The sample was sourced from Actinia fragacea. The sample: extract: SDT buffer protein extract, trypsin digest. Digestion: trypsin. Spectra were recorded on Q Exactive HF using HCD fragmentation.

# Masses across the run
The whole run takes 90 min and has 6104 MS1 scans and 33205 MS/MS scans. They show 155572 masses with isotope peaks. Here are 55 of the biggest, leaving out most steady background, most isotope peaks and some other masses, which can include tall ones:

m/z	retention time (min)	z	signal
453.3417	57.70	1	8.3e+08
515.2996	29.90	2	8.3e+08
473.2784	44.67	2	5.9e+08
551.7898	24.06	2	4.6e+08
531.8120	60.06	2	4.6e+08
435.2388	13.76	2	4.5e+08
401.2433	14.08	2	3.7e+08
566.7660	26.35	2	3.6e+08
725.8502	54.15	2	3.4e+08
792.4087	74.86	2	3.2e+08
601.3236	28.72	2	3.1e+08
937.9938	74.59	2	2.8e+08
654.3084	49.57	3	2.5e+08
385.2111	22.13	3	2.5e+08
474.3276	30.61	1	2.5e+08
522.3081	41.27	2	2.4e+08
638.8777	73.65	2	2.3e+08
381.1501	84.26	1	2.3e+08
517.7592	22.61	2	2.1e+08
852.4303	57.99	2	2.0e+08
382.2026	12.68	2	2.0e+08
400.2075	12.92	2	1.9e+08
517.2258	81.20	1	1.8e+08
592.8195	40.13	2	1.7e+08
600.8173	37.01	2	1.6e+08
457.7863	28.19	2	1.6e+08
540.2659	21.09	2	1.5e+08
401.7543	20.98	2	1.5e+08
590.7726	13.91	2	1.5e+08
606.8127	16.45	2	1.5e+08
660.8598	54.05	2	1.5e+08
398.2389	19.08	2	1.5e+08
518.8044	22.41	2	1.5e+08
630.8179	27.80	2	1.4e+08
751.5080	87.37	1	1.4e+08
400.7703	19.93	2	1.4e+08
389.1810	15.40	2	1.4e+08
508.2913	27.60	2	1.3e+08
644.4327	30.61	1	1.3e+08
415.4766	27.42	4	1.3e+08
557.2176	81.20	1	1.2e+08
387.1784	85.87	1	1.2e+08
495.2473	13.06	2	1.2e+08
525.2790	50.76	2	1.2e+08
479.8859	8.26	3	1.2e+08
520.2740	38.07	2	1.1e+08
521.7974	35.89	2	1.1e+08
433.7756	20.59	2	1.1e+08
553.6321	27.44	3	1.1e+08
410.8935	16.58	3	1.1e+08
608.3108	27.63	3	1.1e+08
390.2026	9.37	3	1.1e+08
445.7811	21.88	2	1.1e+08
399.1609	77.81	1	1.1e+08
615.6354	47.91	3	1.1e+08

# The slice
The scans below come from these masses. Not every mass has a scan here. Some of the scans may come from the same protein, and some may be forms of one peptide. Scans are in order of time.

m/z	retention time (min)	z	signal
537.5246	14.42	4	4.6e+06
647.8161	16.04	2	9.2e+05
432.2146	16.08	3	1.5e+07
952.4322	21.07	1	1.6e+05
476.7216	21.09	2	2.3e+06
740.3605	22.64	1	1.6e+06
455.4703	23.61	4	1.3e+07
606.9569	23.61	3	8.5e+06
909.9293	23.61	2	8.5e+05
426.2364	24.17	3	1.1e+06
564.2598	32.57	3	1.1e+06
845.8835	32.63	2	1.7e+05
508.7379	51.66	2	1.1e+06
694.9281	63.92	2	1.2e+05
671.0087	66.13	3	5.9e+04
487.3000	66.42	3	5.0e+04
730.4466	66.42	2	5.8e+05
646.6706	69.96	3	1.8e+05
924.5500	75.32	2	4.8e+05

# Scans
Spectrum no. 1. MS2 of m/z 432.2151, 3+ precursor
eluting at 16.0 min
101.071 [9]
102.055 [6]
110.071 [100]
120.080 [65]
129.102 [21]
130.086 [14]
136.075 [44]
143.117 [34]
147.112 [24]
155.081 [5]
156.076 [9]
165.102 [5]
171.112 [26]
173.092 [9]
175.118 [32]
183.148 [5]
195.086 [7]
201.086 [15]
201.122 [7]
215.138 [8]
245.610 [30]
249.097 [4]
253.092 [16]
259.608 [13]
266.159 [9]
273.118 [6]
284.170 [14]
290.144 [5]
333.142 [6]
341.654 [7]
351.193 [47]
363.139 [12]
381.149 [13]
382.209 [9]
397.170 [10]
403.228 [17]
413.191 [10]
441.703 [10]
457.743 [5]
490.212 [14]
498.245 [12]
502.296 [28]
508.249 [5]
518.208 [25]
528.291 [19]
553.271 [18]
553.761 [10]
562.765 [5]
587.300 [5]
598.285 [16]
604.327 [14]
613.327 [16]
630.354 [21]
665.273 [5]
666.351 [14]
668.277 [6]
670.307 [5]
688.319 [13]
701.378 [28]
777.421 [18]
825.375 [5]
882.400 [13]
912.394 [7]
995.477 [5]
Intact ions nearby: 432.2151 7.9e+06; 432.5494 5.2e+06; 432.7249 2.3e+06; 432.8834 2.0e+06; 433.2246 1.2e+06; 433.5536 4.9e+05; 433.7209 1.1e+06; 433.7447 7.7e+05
Proposed sequence: VAELGHC(cam)PFHK
Probability: 99%
Alternatives: none
Matched peaks:
101.071 [9] unknown
102.055 [6] immonium E
110.071 [100] immonium H
120.080 [65] immonium F
129.102 [21] y1-18
130.086 [14] y1-17
136.075 [44] unknown
143.117 [34] a2
147.112 [24] y1
155.081 [5] unknown
156.076 [9] unknown
165.102 [5] unknown
171.112 [26] b2
173.092 [9] unknown
175.118 [32] unknown
183.148 [5] unknown
195.086 [7] unknown
201.086 [15] unknown
201.122 [7] unknown
215.138 [8] unknown
245.610 [30] unknown
249.097 [4] unknown
253.092 [16] unknown
259.608 [13] unknown
266.159 [9] y2-18
273.118 [6] unknown
284.170 [14] y2
290.144 [5] unknown
333.142 [6] unknown
341.654 [7] unknown
351.193 [47] unknown
363.139 [12] unknown
381.149 [13] unknown
382.209 [9] unknown
397.170 [10] unknown
403.228 [17] unknown
413.191 [10] y6^2+
441.703 [10] y7^2+
457.743 [5] unknown
490.212 [14] unknown
498.245 [12] y8^2+
502.296 [28] unknown
508.249 [5] unknown
518.208 [25] unknown
528.291 [19] y4
553.271 [18] unknown
553.761 [10] y9-18^2+
562.765 [5] y9^2+
587.300 [5] unknown
598.285 [16] y10^2+
604.327 [14] unknown
613.327 [16] unknown
630.354 [21] unknown
665.273 [5] unknown
666.351 [14] unknown
668.277 [6] unknown
670.307 [5] unknown
688.319 [13] y5
701.378 [28] unknown
777.421 [18] unknown
825.375 [5] y6
882.400 [13] y7
912.394 [7] unknown
995.477 [5] y8

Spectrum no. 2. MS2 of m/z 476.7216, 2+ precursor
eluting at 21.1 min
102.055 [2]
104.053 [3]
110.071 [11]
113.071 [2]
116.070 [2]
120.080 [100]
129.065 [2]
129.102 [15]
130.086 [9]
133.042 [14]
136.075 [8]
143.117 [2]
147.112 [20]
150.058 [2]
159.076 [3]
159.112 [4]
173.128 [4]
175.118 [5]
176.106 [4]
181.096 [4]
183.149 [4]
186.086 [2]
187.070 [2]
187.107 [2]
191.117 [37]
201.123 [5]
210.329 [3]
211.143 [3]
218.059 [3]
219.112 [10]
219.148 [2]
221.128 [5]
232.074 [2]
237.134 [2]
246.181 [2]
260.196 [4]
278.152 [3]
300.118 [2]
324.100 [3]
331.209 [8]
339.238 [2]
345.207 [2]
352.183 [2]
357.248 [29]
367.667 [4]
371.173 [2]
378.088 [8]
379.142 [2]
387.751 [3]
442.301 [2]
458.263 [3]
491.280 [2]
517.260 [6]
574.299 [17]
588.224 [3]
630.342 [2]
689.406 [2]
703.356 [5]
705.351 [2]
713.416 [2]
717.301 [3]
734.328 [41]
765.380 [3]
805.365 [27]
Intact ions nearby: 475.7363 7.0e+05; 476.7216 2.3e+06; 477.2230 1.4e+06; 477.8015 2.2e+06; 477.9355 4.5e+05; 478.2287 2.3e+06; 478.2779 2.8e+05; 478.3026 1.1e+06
Proposed sequence: FAC(cam)GC(cam)PLK
Probability: 99%
Alternatives: none
Matched peaks:
102.055 [2] unknown
104.053 [3] unknown
110.071 [11] unknown
113.071 [2] unknown
116.070 [2] unknown
120.080 [100] immonium F
129.065 [2] unknown
129.102 [15] y1-18
130.086 [9] y1-17
133.042 [14] immonium C(cam)
136.075 [8] unknown
143.117 [2] unknown
147.112 [20] y1
150.058 [2] unknown
159.076 [3] unknown
159.112 [4] unknown
173.128 [4] unknown
175.118 [5] unknown
176.106 [4] unknown
181.096 [4] unknown
183.149 [4] PL-28 internal
186.086 [2] unknown
187.070 [2] unknown
187.107 [2] unknown
191.117 [37] a2
201.123 [5] unknown
210.329 [3] unknown
211.143 [3] PL internal
218.059 [3] C(cam)G internal
219.112 [10] b2
219.148 [2] unknown
221.128 [5] unknown
232.074 [2] AC(cam) internal
237.134 [2] unknown
246.181 [2] unknown
260.196 [4] y2
278.152 [3] unknown
300.118 [2] unknown
324.100 [3] unknown
331.209 [8] unknown
339.238 [2] y3-18
345.207 [2] unknown
352.183 [2] unknown
357.248 [29] y3
367.667 [4] y6^2+
371.173 [2] C(cam)PL internal
378.088 [8] C(cam)GC(cam) internal
379.142 [2] b3
387.751 [3] unknown
442.301 [2] unknown
458.263 [3] unknown
491.280 [2] unknown
517.260 [6] unknown
574.299 [17] y5
588.224 [3] unknown
630.342 [2] unknown
689.406 [2] unknown
703.356 [5] unknown
705.351 [2] unknown
713.416 [2] unknown
717.301 [3] y6-17
734.328 [41] y6
765.380 [3] unknown
805.365 [27] y7

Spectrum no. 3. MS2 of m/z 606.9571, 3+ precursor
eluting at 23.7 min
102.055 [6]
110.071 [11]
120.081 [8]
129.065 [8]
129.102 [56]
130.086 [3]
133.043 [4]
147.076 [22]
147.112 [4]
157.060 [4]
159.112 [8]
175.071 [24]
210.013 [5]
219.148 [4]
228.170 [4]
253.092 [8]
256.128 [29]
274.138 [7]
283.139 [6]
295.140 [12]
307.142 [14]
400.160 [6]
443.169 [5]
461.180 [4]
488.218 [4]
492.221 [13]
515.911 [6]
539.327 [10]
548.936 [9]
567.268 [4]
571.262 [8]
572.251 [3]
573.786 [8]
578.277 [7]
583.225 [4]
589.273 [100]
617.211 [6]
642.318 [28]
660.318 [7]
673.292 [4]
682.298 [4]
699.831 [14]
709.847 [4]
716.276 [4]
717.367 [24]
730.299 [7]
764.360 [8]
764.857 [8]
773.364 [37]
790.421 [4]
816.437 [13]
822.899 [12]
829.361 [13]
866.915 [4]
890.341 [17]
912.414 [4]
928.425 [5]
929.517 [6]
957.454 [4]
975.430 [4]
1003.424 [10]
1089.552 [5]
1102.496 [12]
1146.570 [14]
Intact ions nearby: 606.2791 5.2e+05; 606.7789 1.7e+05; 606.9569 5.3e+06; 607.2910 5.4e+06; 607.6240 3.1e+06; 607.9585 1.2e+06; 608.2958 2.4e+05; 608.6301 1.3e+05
Proposed sequence: SSVFDHGC(cam)IVKPGQC(cam)K
Probability: 99%
Alternatives: none
Matched peaks:
102.055 [6] unknown
110.071 [11] immonium H
120.081 [8] immonium F
129.065 [8] unknown
129.102 [56] y1-18
130.086 [3] y1-17
133.043 [4] immonium C(cam)
147.076 [22] a2
147.112 [4] y1
157.060 [4] b2-18
159.112 [8] unknown
175.071 [24] b2
210.013 [5] unknown
219.148 [4] unknown
228.170 [4] VK internal
253.092 [8] DH internal
256.128 [29] b3-18
274.138 [7] b3
283.139 [6] PGQ internal
295.140 [12] y5^2+
307.142 [14] y2
400.160 [6] FDH internal
443.169 [5] PGQC(cam) internal
461.180 [4] unknown
488.218 [4] unknown
492.221 [13] y4
515.911 [6] y13^3+
539.327 [10] unknown
548.936 [9] y14^3+
567.268 [4] unknown
571.262 [8] unknown
572.251 [3] y5-17
573.786 [8] y10^2+
578.277 [7] unknown
583.225 [4] unknown
589.273 [100] y5
617.211 [6] unknown
642.318 [28] y11^2+
660.318 [7] unknown
673.292 [4] b6
682.298 [4] unknown
699.831 [14] y12^2+
709.847 [4] unknown
716.276 [4] unknown
717.367 [24] y6
730.299 [7] unknown
764.360 [8] y13-18^2+
764.857 [8] y13-17^2+
773.364 [37] y13^2+
790.421 [4] unknown
816.437 [13] y7
822.899 [12] y14^2+
829.361 [13] unknown
866.915 [4] unknown
890.341 [17] b8
912.414 [4] unknown
928.425 [5] unknown
929.517 [6] y8
957.454 [4] unknown
975.430 [4] a9
1003.424 [10] b9
1089.552 [5] y9
1102.496 [12] b10
1146.570 [14] y10

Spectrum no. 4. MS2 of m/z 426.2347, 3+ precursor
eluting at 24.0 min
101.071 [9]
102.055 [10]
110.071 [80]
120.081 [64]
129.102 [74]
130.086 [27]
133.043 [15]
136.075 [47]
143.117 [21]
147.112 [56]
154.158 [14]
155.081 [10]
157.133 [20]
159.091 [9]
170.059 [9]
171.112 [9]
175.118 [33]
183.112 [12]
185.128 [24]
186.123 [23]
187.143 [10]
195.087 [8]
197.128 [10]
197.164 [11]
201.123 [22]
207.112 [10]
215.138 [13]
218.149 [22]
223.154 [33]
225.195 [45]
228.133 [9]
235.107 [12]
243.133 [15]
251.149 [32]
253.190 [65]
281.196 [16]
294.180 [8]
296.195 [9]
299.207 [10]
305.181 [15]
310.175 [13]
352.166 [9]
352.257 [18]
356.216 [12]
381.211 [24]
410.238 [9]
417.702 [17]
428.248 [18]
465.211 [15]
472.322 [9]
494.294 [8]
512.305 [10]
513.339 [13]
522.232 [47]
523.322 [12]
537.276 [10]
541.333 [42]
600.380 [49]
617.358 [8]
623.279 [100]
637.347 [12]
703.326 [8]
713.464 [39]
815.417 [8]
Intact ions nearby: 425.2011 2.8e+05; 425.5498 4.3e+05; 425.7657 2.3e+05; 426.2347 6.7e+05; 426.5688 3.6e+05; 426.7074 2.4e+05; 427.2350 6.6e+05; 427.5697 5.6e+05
Proposed sequence: GKLELITGC(cam)SAK
Probability: 99%
Alternatives: none
Matched peaks:
101.071 [9] unknown
102.055 [10] immonium E
110.071 [80] unknown
120.081 [64] unknown
129.102 [74] y1-18
130.086 [27] y1-17
133.043 [15] immonium C(cam)
136.075 [47] unknown
143.117 [21] unknown
147.112 [56] y1
154.158 [14] unknown
155.081 [10] unknown
157.133 [20] unknown
159.091 [9] unknown
170.059 [9] unknown
171.112 [9] unknown
175.118 [33] unknown
183.112 [12] unknown
185.128 [24] unknown
186.123 [23] b2
187.143 [10] unknown
195.087 [8] unknown
197.128 [10] unknown
197.164 [11] unknown
201.123 [22] y2-17
207.112 [10] unknown
215.138 [13] unknown
218.149 [22] y2
223.154 [33] unknown
225.195 [45] unknown
228.133 [9] unknown
235.107 [12] unknown
243.133 [15] unknown
251.149 [32] unknown
253.190 [65] unknown
281.196 [16] b3-18
294.180 [8] unknown
296.195 [9] unknown
299.207 [10] b3
305.181 [15] y3
310.175 [13] unknown
352.166 [9] unknown
352.257 [18] unknown
356.216 [12] LEL internal
381.211 [24] unknown
410.238 [9] b4-18
417.702 [17] unknown
428.248 [18] b4
465.211 [15] y4
472.322 [9] unknown
494.294 [8] unknown
512.305 [10] unknown
513.339 [13] a5
522.232 [47] y5
523.322 [12] b5-18
537.276 [10] unknown
541.333 [42] b5
600.380 [49] unknown
617.358 [8] unknown
623.279 [100] y6
637.347 [12] unknown
703.326 [8] unknown
713.464 [39] unknown
815.417 [8] unknown

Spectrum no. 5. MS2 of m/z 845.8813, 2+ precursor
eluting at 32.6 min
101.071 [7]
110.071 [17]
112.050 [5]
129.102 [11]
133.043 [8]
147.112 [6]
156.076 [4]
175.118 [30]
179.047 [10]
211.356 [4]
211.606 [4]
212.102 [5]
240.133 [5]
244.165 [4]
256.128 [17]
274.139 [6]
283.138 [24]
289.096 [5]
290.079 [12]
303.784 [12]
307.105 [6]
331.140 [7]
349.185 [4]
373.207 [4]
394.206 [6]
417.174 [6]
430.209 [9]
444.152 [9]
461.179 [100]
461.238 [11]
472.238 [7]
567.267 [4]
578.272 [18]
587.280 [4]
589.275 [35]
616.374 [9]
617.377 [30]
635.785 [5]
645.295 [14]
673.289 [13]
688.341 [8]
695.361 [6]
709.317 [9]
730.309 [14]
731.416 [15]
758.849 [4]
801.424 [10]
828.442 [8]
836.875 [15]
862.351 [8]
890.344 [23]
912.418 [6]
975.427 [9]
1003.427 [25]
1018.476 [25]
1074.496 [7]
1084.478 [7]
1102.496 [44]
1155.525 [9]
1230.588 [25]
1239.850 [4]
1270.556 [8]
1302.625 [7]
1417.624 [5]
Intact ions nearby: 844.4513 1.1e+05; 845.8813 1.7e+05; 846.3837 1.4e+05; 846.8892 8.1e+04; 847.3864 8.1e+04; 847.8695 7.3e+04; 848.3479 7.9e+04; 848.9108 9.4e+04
Relative to scan 3, this peptide measures about 128.10 Da lighter. The peaks in common include scan 3's b3, b6, b8, b9 and b10. Moved by the same mass: scan 3's y5 to 461.179 (y4 here), y6 to 589.275 (y5 here), y7 to 688.341 (y6 here), y8 to 801.424 (y7 here), y10 to 1018.476 (y9 here).
Proposed sequence: SSVFDHGC(cam)IVKPGQC(cam)
Probability: 99%
Alternatives: none
Matched peaks:
101.071 [7] immonium Q
110.071 [17] immonium H
112.050 [5] unknown
129.102 [11] unknown
133.043 [8] immonium C(cam)
147.112 [6] unknown
156.076 [4] unknown
175.118 [30] unknown
179.047 [10] y1
211.356 [4] unknown
211.606 [4] unknown
212.102 [5] unknown
240.133 [5] unknown
244.165 [4] unknown
256.128 [17] b3-18
274.139 [6] b3
283.138 [24] PGQ internal
289.096 [5] y2-18
290.079 [12] y2-17
303.784 [12] unknown
307.105 [6] y2
331.140 [7] GC(cam)I internal
349.185 [4] unknown
373.207 [4] unknown
394.206 [6] unknown
417.174 [6] unknown
430.209 [9] GC(cam)IV internal
444.152 [9] y4-17
461.179 [100] y4
461.238 [11] unknown
472.238 [7] unknown
567.267 [4] unknown
578.272 [18] y10^2+
587.280 [4] unknown
589.275 [35] y5
616.374 [9] unknown
617.377 [30] unknown
635.785 [5] y11^2+
645.295 [14] a6
673.289 [13] b6
688.341 [8] y6
695.361 [6] unknown
709.317 [9] y12^2+
730.309 [14] b7
731.416 [15] unknown
758.849 [4] y13^2+
801.424 [10] y7
828.442 [8] unknown
836.875 [15] prec-18^2+
862.351 [8] a8
890.344 [23] b8
912.418 [6] unknown
975.427 [9] a9
1003.427 [25] b9
1018.476 [25] y9
1074.496 [7] a10
1084.478 [7] b10-18
1102.496 [44] b10
1155.525 [9] y10
1230.588 [25] b11
1239.850 [4] unknown
1270.556 [8] y11
1302.625 [7] unknown
1417.624 [5] y12

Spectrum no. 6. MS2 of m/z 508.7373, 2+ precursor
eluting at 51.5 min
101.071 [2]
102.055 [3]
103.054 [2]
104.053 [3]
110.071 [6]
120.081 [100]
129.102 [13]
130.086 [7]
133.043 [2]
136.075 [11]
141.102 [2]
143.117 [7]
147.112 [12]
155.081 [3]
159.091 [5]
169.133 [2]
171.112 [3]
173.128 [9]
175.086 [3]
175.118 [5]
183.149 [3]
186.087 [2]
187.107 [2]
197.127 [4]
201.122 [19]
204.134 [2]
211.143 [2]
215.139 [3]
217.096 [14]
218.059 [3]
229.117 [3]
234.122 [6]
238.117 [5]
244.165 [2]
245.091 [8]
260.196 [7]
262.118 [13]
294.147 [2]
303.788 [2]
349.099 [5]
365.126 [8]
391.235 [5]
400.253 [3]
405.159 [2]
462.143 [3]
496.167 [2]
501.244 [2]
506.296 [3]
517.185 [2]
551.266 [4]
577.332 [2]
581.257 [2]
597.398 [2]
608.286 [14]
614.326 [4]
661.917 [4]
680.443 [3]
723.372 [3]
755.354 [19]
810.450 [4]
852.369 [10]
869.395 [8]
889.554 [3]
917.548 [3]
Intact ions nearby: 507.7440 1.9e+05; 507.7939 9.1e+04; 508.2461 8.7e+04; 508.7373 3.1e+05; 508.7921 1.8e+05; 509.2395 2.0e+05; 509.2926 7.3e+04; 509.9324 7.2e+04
Proposed sequence: FNFGC(cam)MLK
Probability: 99%
Alternatives: none
Matched peaks:
101.071 [2] unknown
102.055 [3] unknown
103.054 [2] unknown
104.053 [3] immonium M
110.071 [6] unknown
120.081 [100] immonium F
129.102 [13] y1-18
130.086 [7] y1-17
133.043 [2] immonium C(cam)
136.075 [11] unknown
141.102 [2] unknown
143.117 [7] unknown
147.112 [12] y1
155.081 [3] unknown
159.091 [5] unknown
169.133 [2] unknown
171.112 [3] unknown
173.128 [9] unknown
175.086 [3] unknown
175.118 [5] unknown
183.149 [3] unknown
186.087 [2] unknown
187.107 [2] unknown
197.127 [4] unknown
201.122 [19] unknown
204.134 [2] unknown
211.143 [2] unknown
215.139 [3] unknown
217.096 [14] unknown
218.059 [3] GC(cam) internal
229.117 [3] unknown
234.122 [6] a2
238.117 [5] unknown
244.165 [2] unknown
245.091 [8] b2-17
260.196 [7] y2
262.118 [13] b2
294.147 [2] unknown
303.788 [2] unknown
349.099 [5] GC(cam)M internal
365.126 [8] FGC(cam) internal
391.235 [5] y3
400.253 [3] unknown
405.159 [2] C(cam)ML internal
462.143 [3] unknown
496.167 [2] FGC(cam)M internal
501.244 [2] unknown
506.296 [3] unknown
517.185 [2] unknown
551.266 [4] y4
577.332 [2] unknown
581.257 [2] unknown
597.398 [2] unknown
608.286 [14] y5
614.326 [4] unknown
661.917 [4] unknown
680.443 [3] unknown
723.372 [3] unknown
755.354 [19] y6
810.450 [4] unknown
852.369 [10] unknown
869.395 [8] y7
889.554 [3] unknown
917.548 [3] unknown

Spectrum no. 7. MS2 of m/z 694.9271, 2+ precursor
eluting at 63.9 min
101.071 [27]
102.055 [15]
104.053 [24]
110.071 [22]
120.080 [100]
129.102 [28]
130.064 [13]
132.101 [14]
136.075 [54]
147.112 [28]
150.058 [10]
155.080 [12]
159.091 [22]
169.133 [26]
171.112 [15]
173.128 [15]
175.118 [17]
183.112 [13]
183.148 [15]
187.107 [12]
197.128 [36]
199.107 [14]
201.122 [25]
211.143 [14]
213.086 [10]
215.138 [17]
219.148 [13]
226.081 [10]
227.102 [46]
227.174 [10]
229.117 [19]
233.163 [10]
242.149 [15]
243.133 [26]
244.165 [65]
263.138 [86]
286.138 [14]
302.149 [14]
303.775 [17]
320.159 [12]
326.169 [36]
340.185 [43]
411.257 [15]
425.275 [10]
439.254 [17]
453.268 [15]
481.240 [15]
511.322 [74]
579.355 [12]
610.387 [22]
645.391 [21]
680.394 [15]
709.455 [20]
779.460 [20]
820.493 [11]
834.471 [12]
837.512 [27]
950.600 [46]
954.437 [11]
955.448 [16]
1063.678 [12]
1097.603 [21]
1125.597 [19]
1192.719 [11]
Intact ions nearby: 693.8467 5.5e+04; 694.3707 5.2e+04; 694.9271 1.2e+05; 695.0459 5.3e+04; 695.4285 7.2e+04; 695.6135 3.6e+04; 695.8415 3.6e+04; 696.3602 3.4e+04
Proposed sequence: VPEIIQVVPGLPK
Probability: 99%
Alternatives: none
Matched peaks:
101.071 [27] immonium Q
102.055 [15] immonium E
104.053 [24] unknown
110.071 [22] unknown
120.080 [100] unknown
129.102 [28] y1-18
130.064 [13] unknown
132.101 [14] unknown
136.075 [54] unknown
147.112 [28] y1
150.058 [10] unknown
155.080 [12] unknown
159.091 [22] unknown
169.133 [26] a2
171.112 [15] unknown
173.128 [15] unknown
175.118 [17] unknown
183.112 [13] unknown
183.148 [15] unknown
187.107 [12] unknown
197.128 [36] b2
199.107 [14] unknown
201.122 [25] unknown
211.143 [14] unknown
213.086 [10] unknown
215.138 [17] unknown
219.148 [13] unknown
226.081 [10] unknown
227.102 [46] unknown
227.174 [10] unknown
229.117 [19] unknown
233.163 [10] unknown
242.149 [15] unknown
243.133 [26] unknown
244.165 [65] y2
263.138 [86] unknown
286.138 [14] unknown
302.149 [14] unknown
303.775 [17] unknown
320.159 [12] unknown
326.169 [36] b3
340.185 [43] PEI internal
411.257 [15] a4
425.275 [10] unknown
439.254 [17] b4
453.268 [15] PEII internal
481.240 [15] unknown
511.322 [74] y5
579.355 [12] unknown
610.387 [22] y6
645.391 [21] y12^2+
680.394 [15] b6
709.455 [20] y7
779.460 [20] b7
820.493 [11] y8-17
834.471 [12] unknown
837.512 [27] y8
950.600 [46] y9
954.437 [11] unknown
955.448 [16] unknown
1063.678 [12] y10
1097.603 [21] unknown
1125.597 [19] unknown
1192.719 [11] y11

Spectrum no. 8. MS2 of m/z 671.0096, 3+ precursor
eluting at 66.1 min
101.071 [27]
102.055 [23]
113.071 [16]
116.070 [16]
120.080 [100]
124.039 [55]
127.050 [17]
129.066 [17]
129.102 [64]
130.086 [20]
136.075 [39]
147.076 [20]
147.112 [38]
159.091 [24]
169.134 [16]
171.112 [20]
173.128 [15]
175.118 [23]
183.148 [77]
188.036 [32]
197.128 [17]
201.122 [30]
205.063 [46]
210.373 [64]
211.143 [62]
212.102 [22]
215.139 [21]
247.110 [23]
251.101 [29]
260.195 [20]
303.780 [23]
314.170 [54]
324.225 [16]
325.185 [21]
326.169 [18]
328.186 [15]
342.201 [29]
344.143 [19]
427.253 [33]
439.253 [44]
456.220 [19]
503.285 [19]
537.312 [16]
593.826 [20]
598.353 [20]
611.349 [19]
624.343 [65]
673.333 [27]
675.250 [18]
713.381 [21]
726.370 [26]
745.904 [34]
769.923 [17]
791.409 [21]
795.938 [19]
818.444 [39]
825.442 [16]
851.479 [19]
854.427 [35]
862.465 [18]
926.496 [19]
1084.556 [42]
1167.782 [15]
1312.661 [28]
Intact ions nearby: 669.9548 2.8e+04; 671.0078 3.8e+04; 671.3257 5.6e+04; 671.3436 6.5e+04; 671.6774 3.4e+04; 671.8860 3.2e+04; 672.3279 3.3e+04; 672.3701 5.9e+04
Proposed sequence: GM(ox)GNPLLDISATVDHDVLK
Probability: 99%
Alternatives: none
Matched peaks:
101.071 [27] unknown
102.055 [23] unknown
113.071 [16] unknown
116.070 [16] unknown
120.080 [100] unknown
124.039 [55] unknown
127.050 [17] unknown
129.066 [17] unknown
129.102 [64] y1-18
130.086 [20] y1-17
136.075 [39] unknown
147.076 [20] unknown
147.112 [38] y1
159.091 [24] unknown
169.134 [16] unknown
171.112 [20] unknown
173.128 [15] unknown
175.118 [23] unknown
183.148 [77] unknown
188.036 [32] unknown
197.128 [17] unknown
201.122 [30] unknown
205.063 [46] b2
210.373 [64] unknown
211.143 [62] unknown
212.102 [22] unknown
215.139 [21] unknown
247.110 [23] unknown
251.101 [29] unknown
260.195 [20] y2
303.780 [23] unknown
314.170 [54] unknown
324.225 [16] unknown
325.185 [21] unknown
326.169 [18] unknown
328.186 [15] unknown
342.201 [29] unknown
344.143 [19] unknown
427.253 [33] unknown
439.253 [44] unknown
456.220 [19] unknown
503.285 [19] unknown
537.312 [16] unknown
593.826 [20] unknown
598.353 [20] unknown
611.349 [19] y5
624.343 [65] unknown
673.333 [27] unknown
675.250 [18] unknown
713.381 [21] y13^2+
726.370 [26] y6
745.904 [34] unknown
769.923 [17] y14^2+
791.409 [21] unknown
795.938 [19] unknown
818.444 [39] y15^2+
825.442 [16] y7
851.479 [19] unknown
854.427 [35] unknown
862.465 [18] unknown
926.496 [19] y8
1084.556 [42] y10
1167.782 [15] unknown
1312.661 [28] y12

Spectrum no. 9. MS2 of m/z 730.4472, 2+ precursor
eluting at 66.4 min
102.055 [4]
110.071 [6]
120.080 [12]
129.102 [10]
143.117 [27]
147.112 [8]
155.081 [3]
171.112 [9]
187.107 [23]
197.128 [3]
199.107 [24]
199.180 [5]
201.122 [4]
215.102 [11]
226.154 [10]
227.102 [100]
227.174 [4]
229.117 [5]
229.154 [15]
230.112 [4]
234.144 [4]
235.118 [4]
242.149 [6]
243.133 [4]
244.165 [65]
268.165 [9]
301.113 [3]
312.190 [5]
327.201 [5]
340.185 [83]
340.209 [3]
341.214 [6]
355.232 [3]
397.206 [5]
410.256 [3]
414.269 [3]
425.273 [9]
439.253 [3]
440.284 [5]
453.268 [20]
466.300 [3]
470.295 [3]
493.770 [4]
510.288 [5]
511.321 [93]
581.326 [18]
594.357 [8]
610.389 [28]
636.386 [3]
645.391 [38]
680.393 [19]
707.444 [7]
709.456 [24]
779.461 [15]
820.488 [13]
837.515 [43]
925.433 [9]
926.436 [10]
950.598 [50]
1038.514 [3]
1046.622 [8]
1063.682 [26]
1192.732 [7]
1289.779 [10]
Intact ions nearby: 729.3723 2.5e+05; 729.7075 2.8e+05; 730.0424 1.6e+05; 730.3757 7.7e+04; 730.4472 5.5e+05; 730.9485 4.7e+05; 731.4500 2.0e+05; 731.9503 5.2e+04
Against scan 7, this peptide measures about 71.04 Da heavier. The peaks in common include scan 7's y5, y6, y7, y8, y9, y10, y11 and y12^2+. Shifted by that mass: scan 7's b2 to 268.165 (b3 here), b3 to 397.206 (b4 here), b4 to 510.288 (b5 here).
Proposed sequence: AVPEIIQVVPGLPK
Probability: 99%
Alternatives: none
Matched peaks:
102.055 [4] immonium E
110.071 [6] unknown
120.080 [12] unknown
129.102 [10] y1-18
143.117 [27] a2
147.112 [8] y1
155.081 [3] PG internal
171.112 [9] b2
187.107 [23] unknown
197.128 [3] VP internal
199.107 [24] PE-28 internal
199.180 [5] II-28 internal
201.122 [4] unknown
215.102 [11] unknown
226.154 [10] y2-18
227.102 [100] PE internal
227.174 [4] II internal
229.117 [5] unknown
229.154 [15] unknown
230.112 [4] unknown
234.144 [4] unknown
235.118 [4] unknown
242.149 [6] IQ internal
243.133 [4] EI internal
244.165 [65] y2
268.165 [9] b3
301.113 [3] unknown
312.190 [5] unknown
327.201 [5] QVV internal
340.185 [83] PEI internal
340.209 [3] unknown
341.214 [6] IQV internal
355.232 [3] y7^2+
397.206 [5] b4
410.256 [3] unknown
414.269 [3] y4
425.273 [9] unknown
439.253 [3] VPEI internal
440.284 [5] IQVV internal
453.268 [20] PEII internal
466.300 [3] unknown
470.295 [3] unknown
493.770 [4] unknown
510.288 [5] b5
511.321 [93] y5
581.326 [18] PEIIQ internal
594.357 [8] unknown
610.389 [28] y6
636.386 [3] y12-18^2+
645.391 [38] y12^2+
680.393 [19] PEIIQV internal
707.444 [7] unknown
709.456 [24] y7
779.461 [15] unknown
820.488 [13] y8-17
837.515 [43] y8
925.433 [9] unknown
926.436 [10] unknown
950.598 [50] y9
1038.514 [3] unknown
1046.622 [8] b10
1063.682 [26] y10
1192.732 [7] y11
1289.779 [10] y12

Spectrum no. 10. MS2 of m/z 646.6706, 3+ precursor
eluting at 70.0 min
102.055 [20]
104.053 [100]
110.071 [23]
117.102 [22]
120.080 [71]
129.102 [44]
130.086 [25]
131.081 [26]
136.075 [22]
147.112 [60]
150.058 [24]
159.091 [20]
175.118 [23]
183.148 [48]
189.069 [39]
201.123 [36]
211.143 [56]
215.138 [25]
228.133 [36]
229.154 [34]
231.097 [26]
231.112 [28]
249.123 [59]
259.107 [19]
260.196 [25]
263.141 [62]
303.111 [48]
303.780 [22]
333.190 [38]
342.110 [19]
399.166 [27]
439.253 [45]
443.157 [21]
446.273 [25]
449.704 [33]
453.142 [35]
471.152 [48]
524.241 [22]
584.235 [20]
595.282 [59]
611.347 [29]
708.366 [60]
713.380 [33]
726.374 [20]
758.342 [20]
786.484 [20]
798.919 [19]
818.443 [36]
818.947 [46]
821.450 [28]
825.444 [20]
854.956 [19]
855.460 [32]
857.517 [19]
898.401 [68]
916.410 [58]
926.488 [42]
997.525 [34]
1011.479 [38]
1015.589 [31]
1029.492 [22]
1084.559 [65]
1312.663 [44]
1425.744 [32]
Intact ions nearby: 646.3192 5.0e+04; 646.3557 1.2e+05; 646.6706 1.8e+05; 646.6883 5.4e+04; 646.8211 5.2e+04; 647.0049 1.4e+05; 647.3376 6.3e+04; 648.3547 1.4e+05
Relative to scan 8, the neutral mass is about 73.02 Da lighter. Recurring here: scan 8's y5, y6, y7, y8, y10, y12, y13^2+ and y15^2+.
Proposed sequence: MGNPLLDISATVDHDVLK
Probability: 99%
Alternatives: none
Matched peaks:
102.055 [20] unknown
104.053 [100] immonium M
110.071 [23] immonium H
117.102 [22] unknown
120.080 [71] unknown
129.102 [44] y1-18
130.086 [25] y1-17
131.081 [26] unknown
136.075 [22] unknown
147.112 [60] y1
150.058 [24] unknown
159.091 [20] unknown
175.118 [23] unknown
183.148 [48] unknown
189.069 [39] b2
201.123 [36] unknown
211.143 [56] unknown
215.138 [25] unknown
228.133 [36] unknown
229.154 [34] unknown
231.097 [26] unknown
231.112 [28] unknown
249.123 [59] unknown
259.107 [19] unknown
260.196 [25] y2
263.141 [62] unknown
303.111 [48] b3
303.780 [22] unknown
333.190 [38] unknown
342.110 [19] unknown
399.166 [27] unknown
439.253 [45] PLLD internal
443.157 [21] unknown
446.273 [25] unknown
449.704 [33] unknown
453.142 [35] unknown
471.152 [48] unknown
524.241 [22] unknown
584.235 [20] unknown
595.282 [59] unknown
611.347 [29] y5
708.366 [60] y6-18
713.380 [33] y13^2+
726.374 [20] y6
758.342 [20] unknown
786.484 [20] unknown
798.919 [19] unknown
818.443 [36] y15^2+
818.947 [46] y15^2+ isotope
821.450 [28] unknown
825.444 [20] y7
854.956 [19] unknown
855.460 [32] unknown
857.517 [19] unknown
898.401 [68] unknown
916.410 [58] unknown
926.488 [42] y8
997.525 [34] y9
1011.479 [38] unknown
1015.589 [31] unknown
1029.492 [22] unknown
1084.559 [65] y10
1312.663 [44] y12
1425.744 [32] y13

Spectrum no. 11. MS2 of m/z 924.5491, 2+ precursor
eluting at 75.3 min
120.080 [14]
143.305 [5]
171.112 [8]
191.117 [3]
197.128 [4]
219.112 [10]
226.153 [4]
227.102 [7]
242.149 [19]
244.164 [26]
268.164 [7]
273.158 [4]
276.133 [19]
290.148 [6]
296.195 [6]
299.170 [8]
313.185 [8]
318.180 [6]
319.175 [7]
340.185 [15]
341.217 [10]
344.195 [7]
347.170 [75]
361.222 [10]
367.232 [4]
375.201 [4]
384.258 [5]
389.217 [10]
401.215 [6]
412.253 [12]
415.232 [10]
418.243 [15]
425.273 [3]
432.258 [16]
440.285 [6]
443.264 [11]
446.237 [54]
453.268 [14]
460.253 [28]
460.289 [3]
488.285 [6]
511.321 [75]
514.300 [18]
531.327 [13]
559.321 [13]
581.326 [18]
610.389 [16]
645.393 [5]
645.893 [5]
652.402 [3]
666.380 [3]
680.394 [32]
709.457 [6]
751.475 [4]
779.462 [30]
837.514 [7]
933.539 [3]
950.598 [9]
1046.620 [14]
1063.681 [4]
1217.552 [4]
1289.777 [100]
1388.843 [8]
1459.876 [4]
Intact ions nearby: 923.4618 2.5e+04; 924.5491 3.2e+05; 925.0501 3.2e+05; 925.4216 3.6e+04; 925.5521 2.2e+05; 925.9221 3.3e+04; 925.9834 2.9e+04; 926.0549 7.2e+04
Relative to scan 9, this peptide measures about 388.20 Da heavier. The peaks in common include that scan's y5, y6, y7, y8, y9, y10, y12 and y12^2+. Moved by the same mass: that scan's b2 to 559.321 (b6 here).
Proposed sequence: IGAFAVPEIIQVVPGLPK
Probability: 99%
Alternatives: none
Matched peaks:
120.080 [14] immonium F
143.305 [5] unknown
171.112 [8] b2
191.117 [3] unknown
197.128 [4] unknown
219.112 [10] unknown
226.153 [4] y2-18
227.102 [7] unknown
242.149 [19] b3
244.164 [26] y2
268.164 [7] AVP internal
273.158 [4] unknown
276.133 [19] GAF internal
290.148 [6] AFA internal
296.195 [6] VVP internal
299.170 [8] unknown
313.185 [8] unknown
318.180 [6] FAV internal
319.175 [7] unknown
340.185 [15] PEI internal
341.217 [10] IQV internal
344.195 [7] unknown
347.170 [75] GAFA internal
361.222 [10] a4
367.232 [4] VPGL internal
375.201 [4] unknown
384.258 [5] unknown
389.217 [10] b4
401.215 [6] unknown
412.253 [12] unknown
415.232 [10] FAVP internal
418.243 [15] unknown
425.273 [3] unknown
432.258 [16] a5
440.285 [6] IQVV internal
443.264 [11] unknown
446.237 [54] unknown
453.268 [14] PEII internal
460.253 [28] b5
460.289 [3] unknown
488.285 [6] unknown
511.321 [75] y5
514.300 [18] unknown
531.327 [13] a6
559.321 [13] b6
581.326 [18] PEIIQ internal
610.389 [16] y6
645.393 [5] y12^2+
645.893 [5] y12^2+ isotope
652.402 [3] unknown
666.380 [3] unknown
680.394 [32] PEIIQV internal
709.457 [6] y7
751.475 [4] unknown
779.462 [30] unknown
837.514 [7] y8
933.539 [3] unknown
950.598 [9] y9
1046.620 [14] unknown
1063.681 [4] y10
1217.552 [4] unknown
1289.777 [100] y12
1388.843 [8] y13
1459.876 [4] y14

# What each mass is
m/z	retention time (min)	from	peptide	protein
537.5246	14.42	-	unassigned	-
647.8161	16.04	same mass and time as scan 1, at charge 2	VAELGHC(cam)PFHK	Uncharacterized protein LOC116290938 (A0A6P8HMQ5)
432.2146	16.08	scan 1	VAELGHC(cam)PFHK	Uncharacterized protein LOC116290938 (A0A6P8HMQ5)
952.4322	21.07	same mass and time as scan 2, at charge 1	FAC(cam)GC(cam)PLK	Uncharacterized protein LOC116290938 (A0A6P8HMQ5)
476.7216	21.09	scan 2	FAC(cam)GC(cam)PLK	Uncharacterized protein LOC116290938 (A0A6P8HMQ5)
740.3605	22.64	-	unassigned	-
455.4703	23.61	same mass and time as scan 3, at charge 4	SSVFDHGC(cam)IVKPGQC(cam)K	Uncharacterized protein LOC116290938 (A0A6P8HMQ5)
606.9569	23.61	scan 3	SSVFDHGC(cam)IVKPGQC(cam)K	Uncharacterized protein LOC116290938 (A0A6P8HMQ5)
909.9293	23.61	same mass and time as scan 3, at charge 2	SSVFDHGC(cam)IVKPGQC(cam)K	Uncharacterized protein LOC116290938 (A0A6P8HMQ5)
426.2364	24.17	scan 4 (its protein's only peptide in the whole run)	GKLELITGC(cam)SAK	Tubulin-folding cofactor B-like (A0A6P8HHQ1) (rests on one peptide)
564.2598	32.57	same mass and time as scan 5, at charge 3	SSVFDHGC(cam)IVKPGQC(cam)	Uncharacterized protein LOC116290938 (A0A6P8HMQ5)
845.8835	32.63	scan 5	SSVFDHGC(cam)IVKPGQC(cam)	Uncharacterized protein LOC116290938 (A0A6P8HMQ5)
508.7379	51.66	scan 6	FNFGC(cam)MLK	Uncharacterized protein LOC116290938 (A0A6P8HMQ5)
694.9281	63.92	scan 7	VPEIIQVVPGLPK	Acetyl-coenzyme A synthetase (A0A6P8H1G6)
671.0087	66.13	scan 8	GM(ox)GNPLLDISATVDHDVLK	Adenosine kinase (A0A6P8IBL1)
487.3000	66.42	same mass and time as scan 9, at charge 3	AVPEIIQVVPGLPK	Acetyl-coenzyme A synthetase (A0A6P8H1G6)
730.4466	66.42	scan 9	AVPEIIQVVPGLPK	Acetyl-coenzyme A synthetase (A0A6P8H1G6)
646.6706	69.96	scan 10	MGNPLLDISATVDHDVLK	Adenosine kinase (A0A6P8IBL1)
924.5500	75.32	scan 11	IGAFAVPEIIQVVPGLPK	Acetyl-coenzyme A synthetase (A0A6P8H1G6)

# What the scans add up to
- Scans 1, 2, 3, 5 and 6: 5 peptides of Uncharacterized protein LOC116290938 (LOC116290938, A0A6P8HMQ5, Actinia tenebrosa). These scans cover residues 34-49, 205-215, 325-332 and 548-555 of its 676 residues.
- Scans 7, 9 and 11: 3 peptides of Acetyl-coenzyme A synthetase (LOC116287700, A0A6P8H1G6, Actinia tenebrosa). These scans cover residues 606-623 of its 677 residues.
- Scans 8 and 10: 2 peptides of Adenosine kinase (LOC116298541, A0A6P8IBL1, Actinia tenebrosa). These scans cover residues 19-37 of its 351 residues.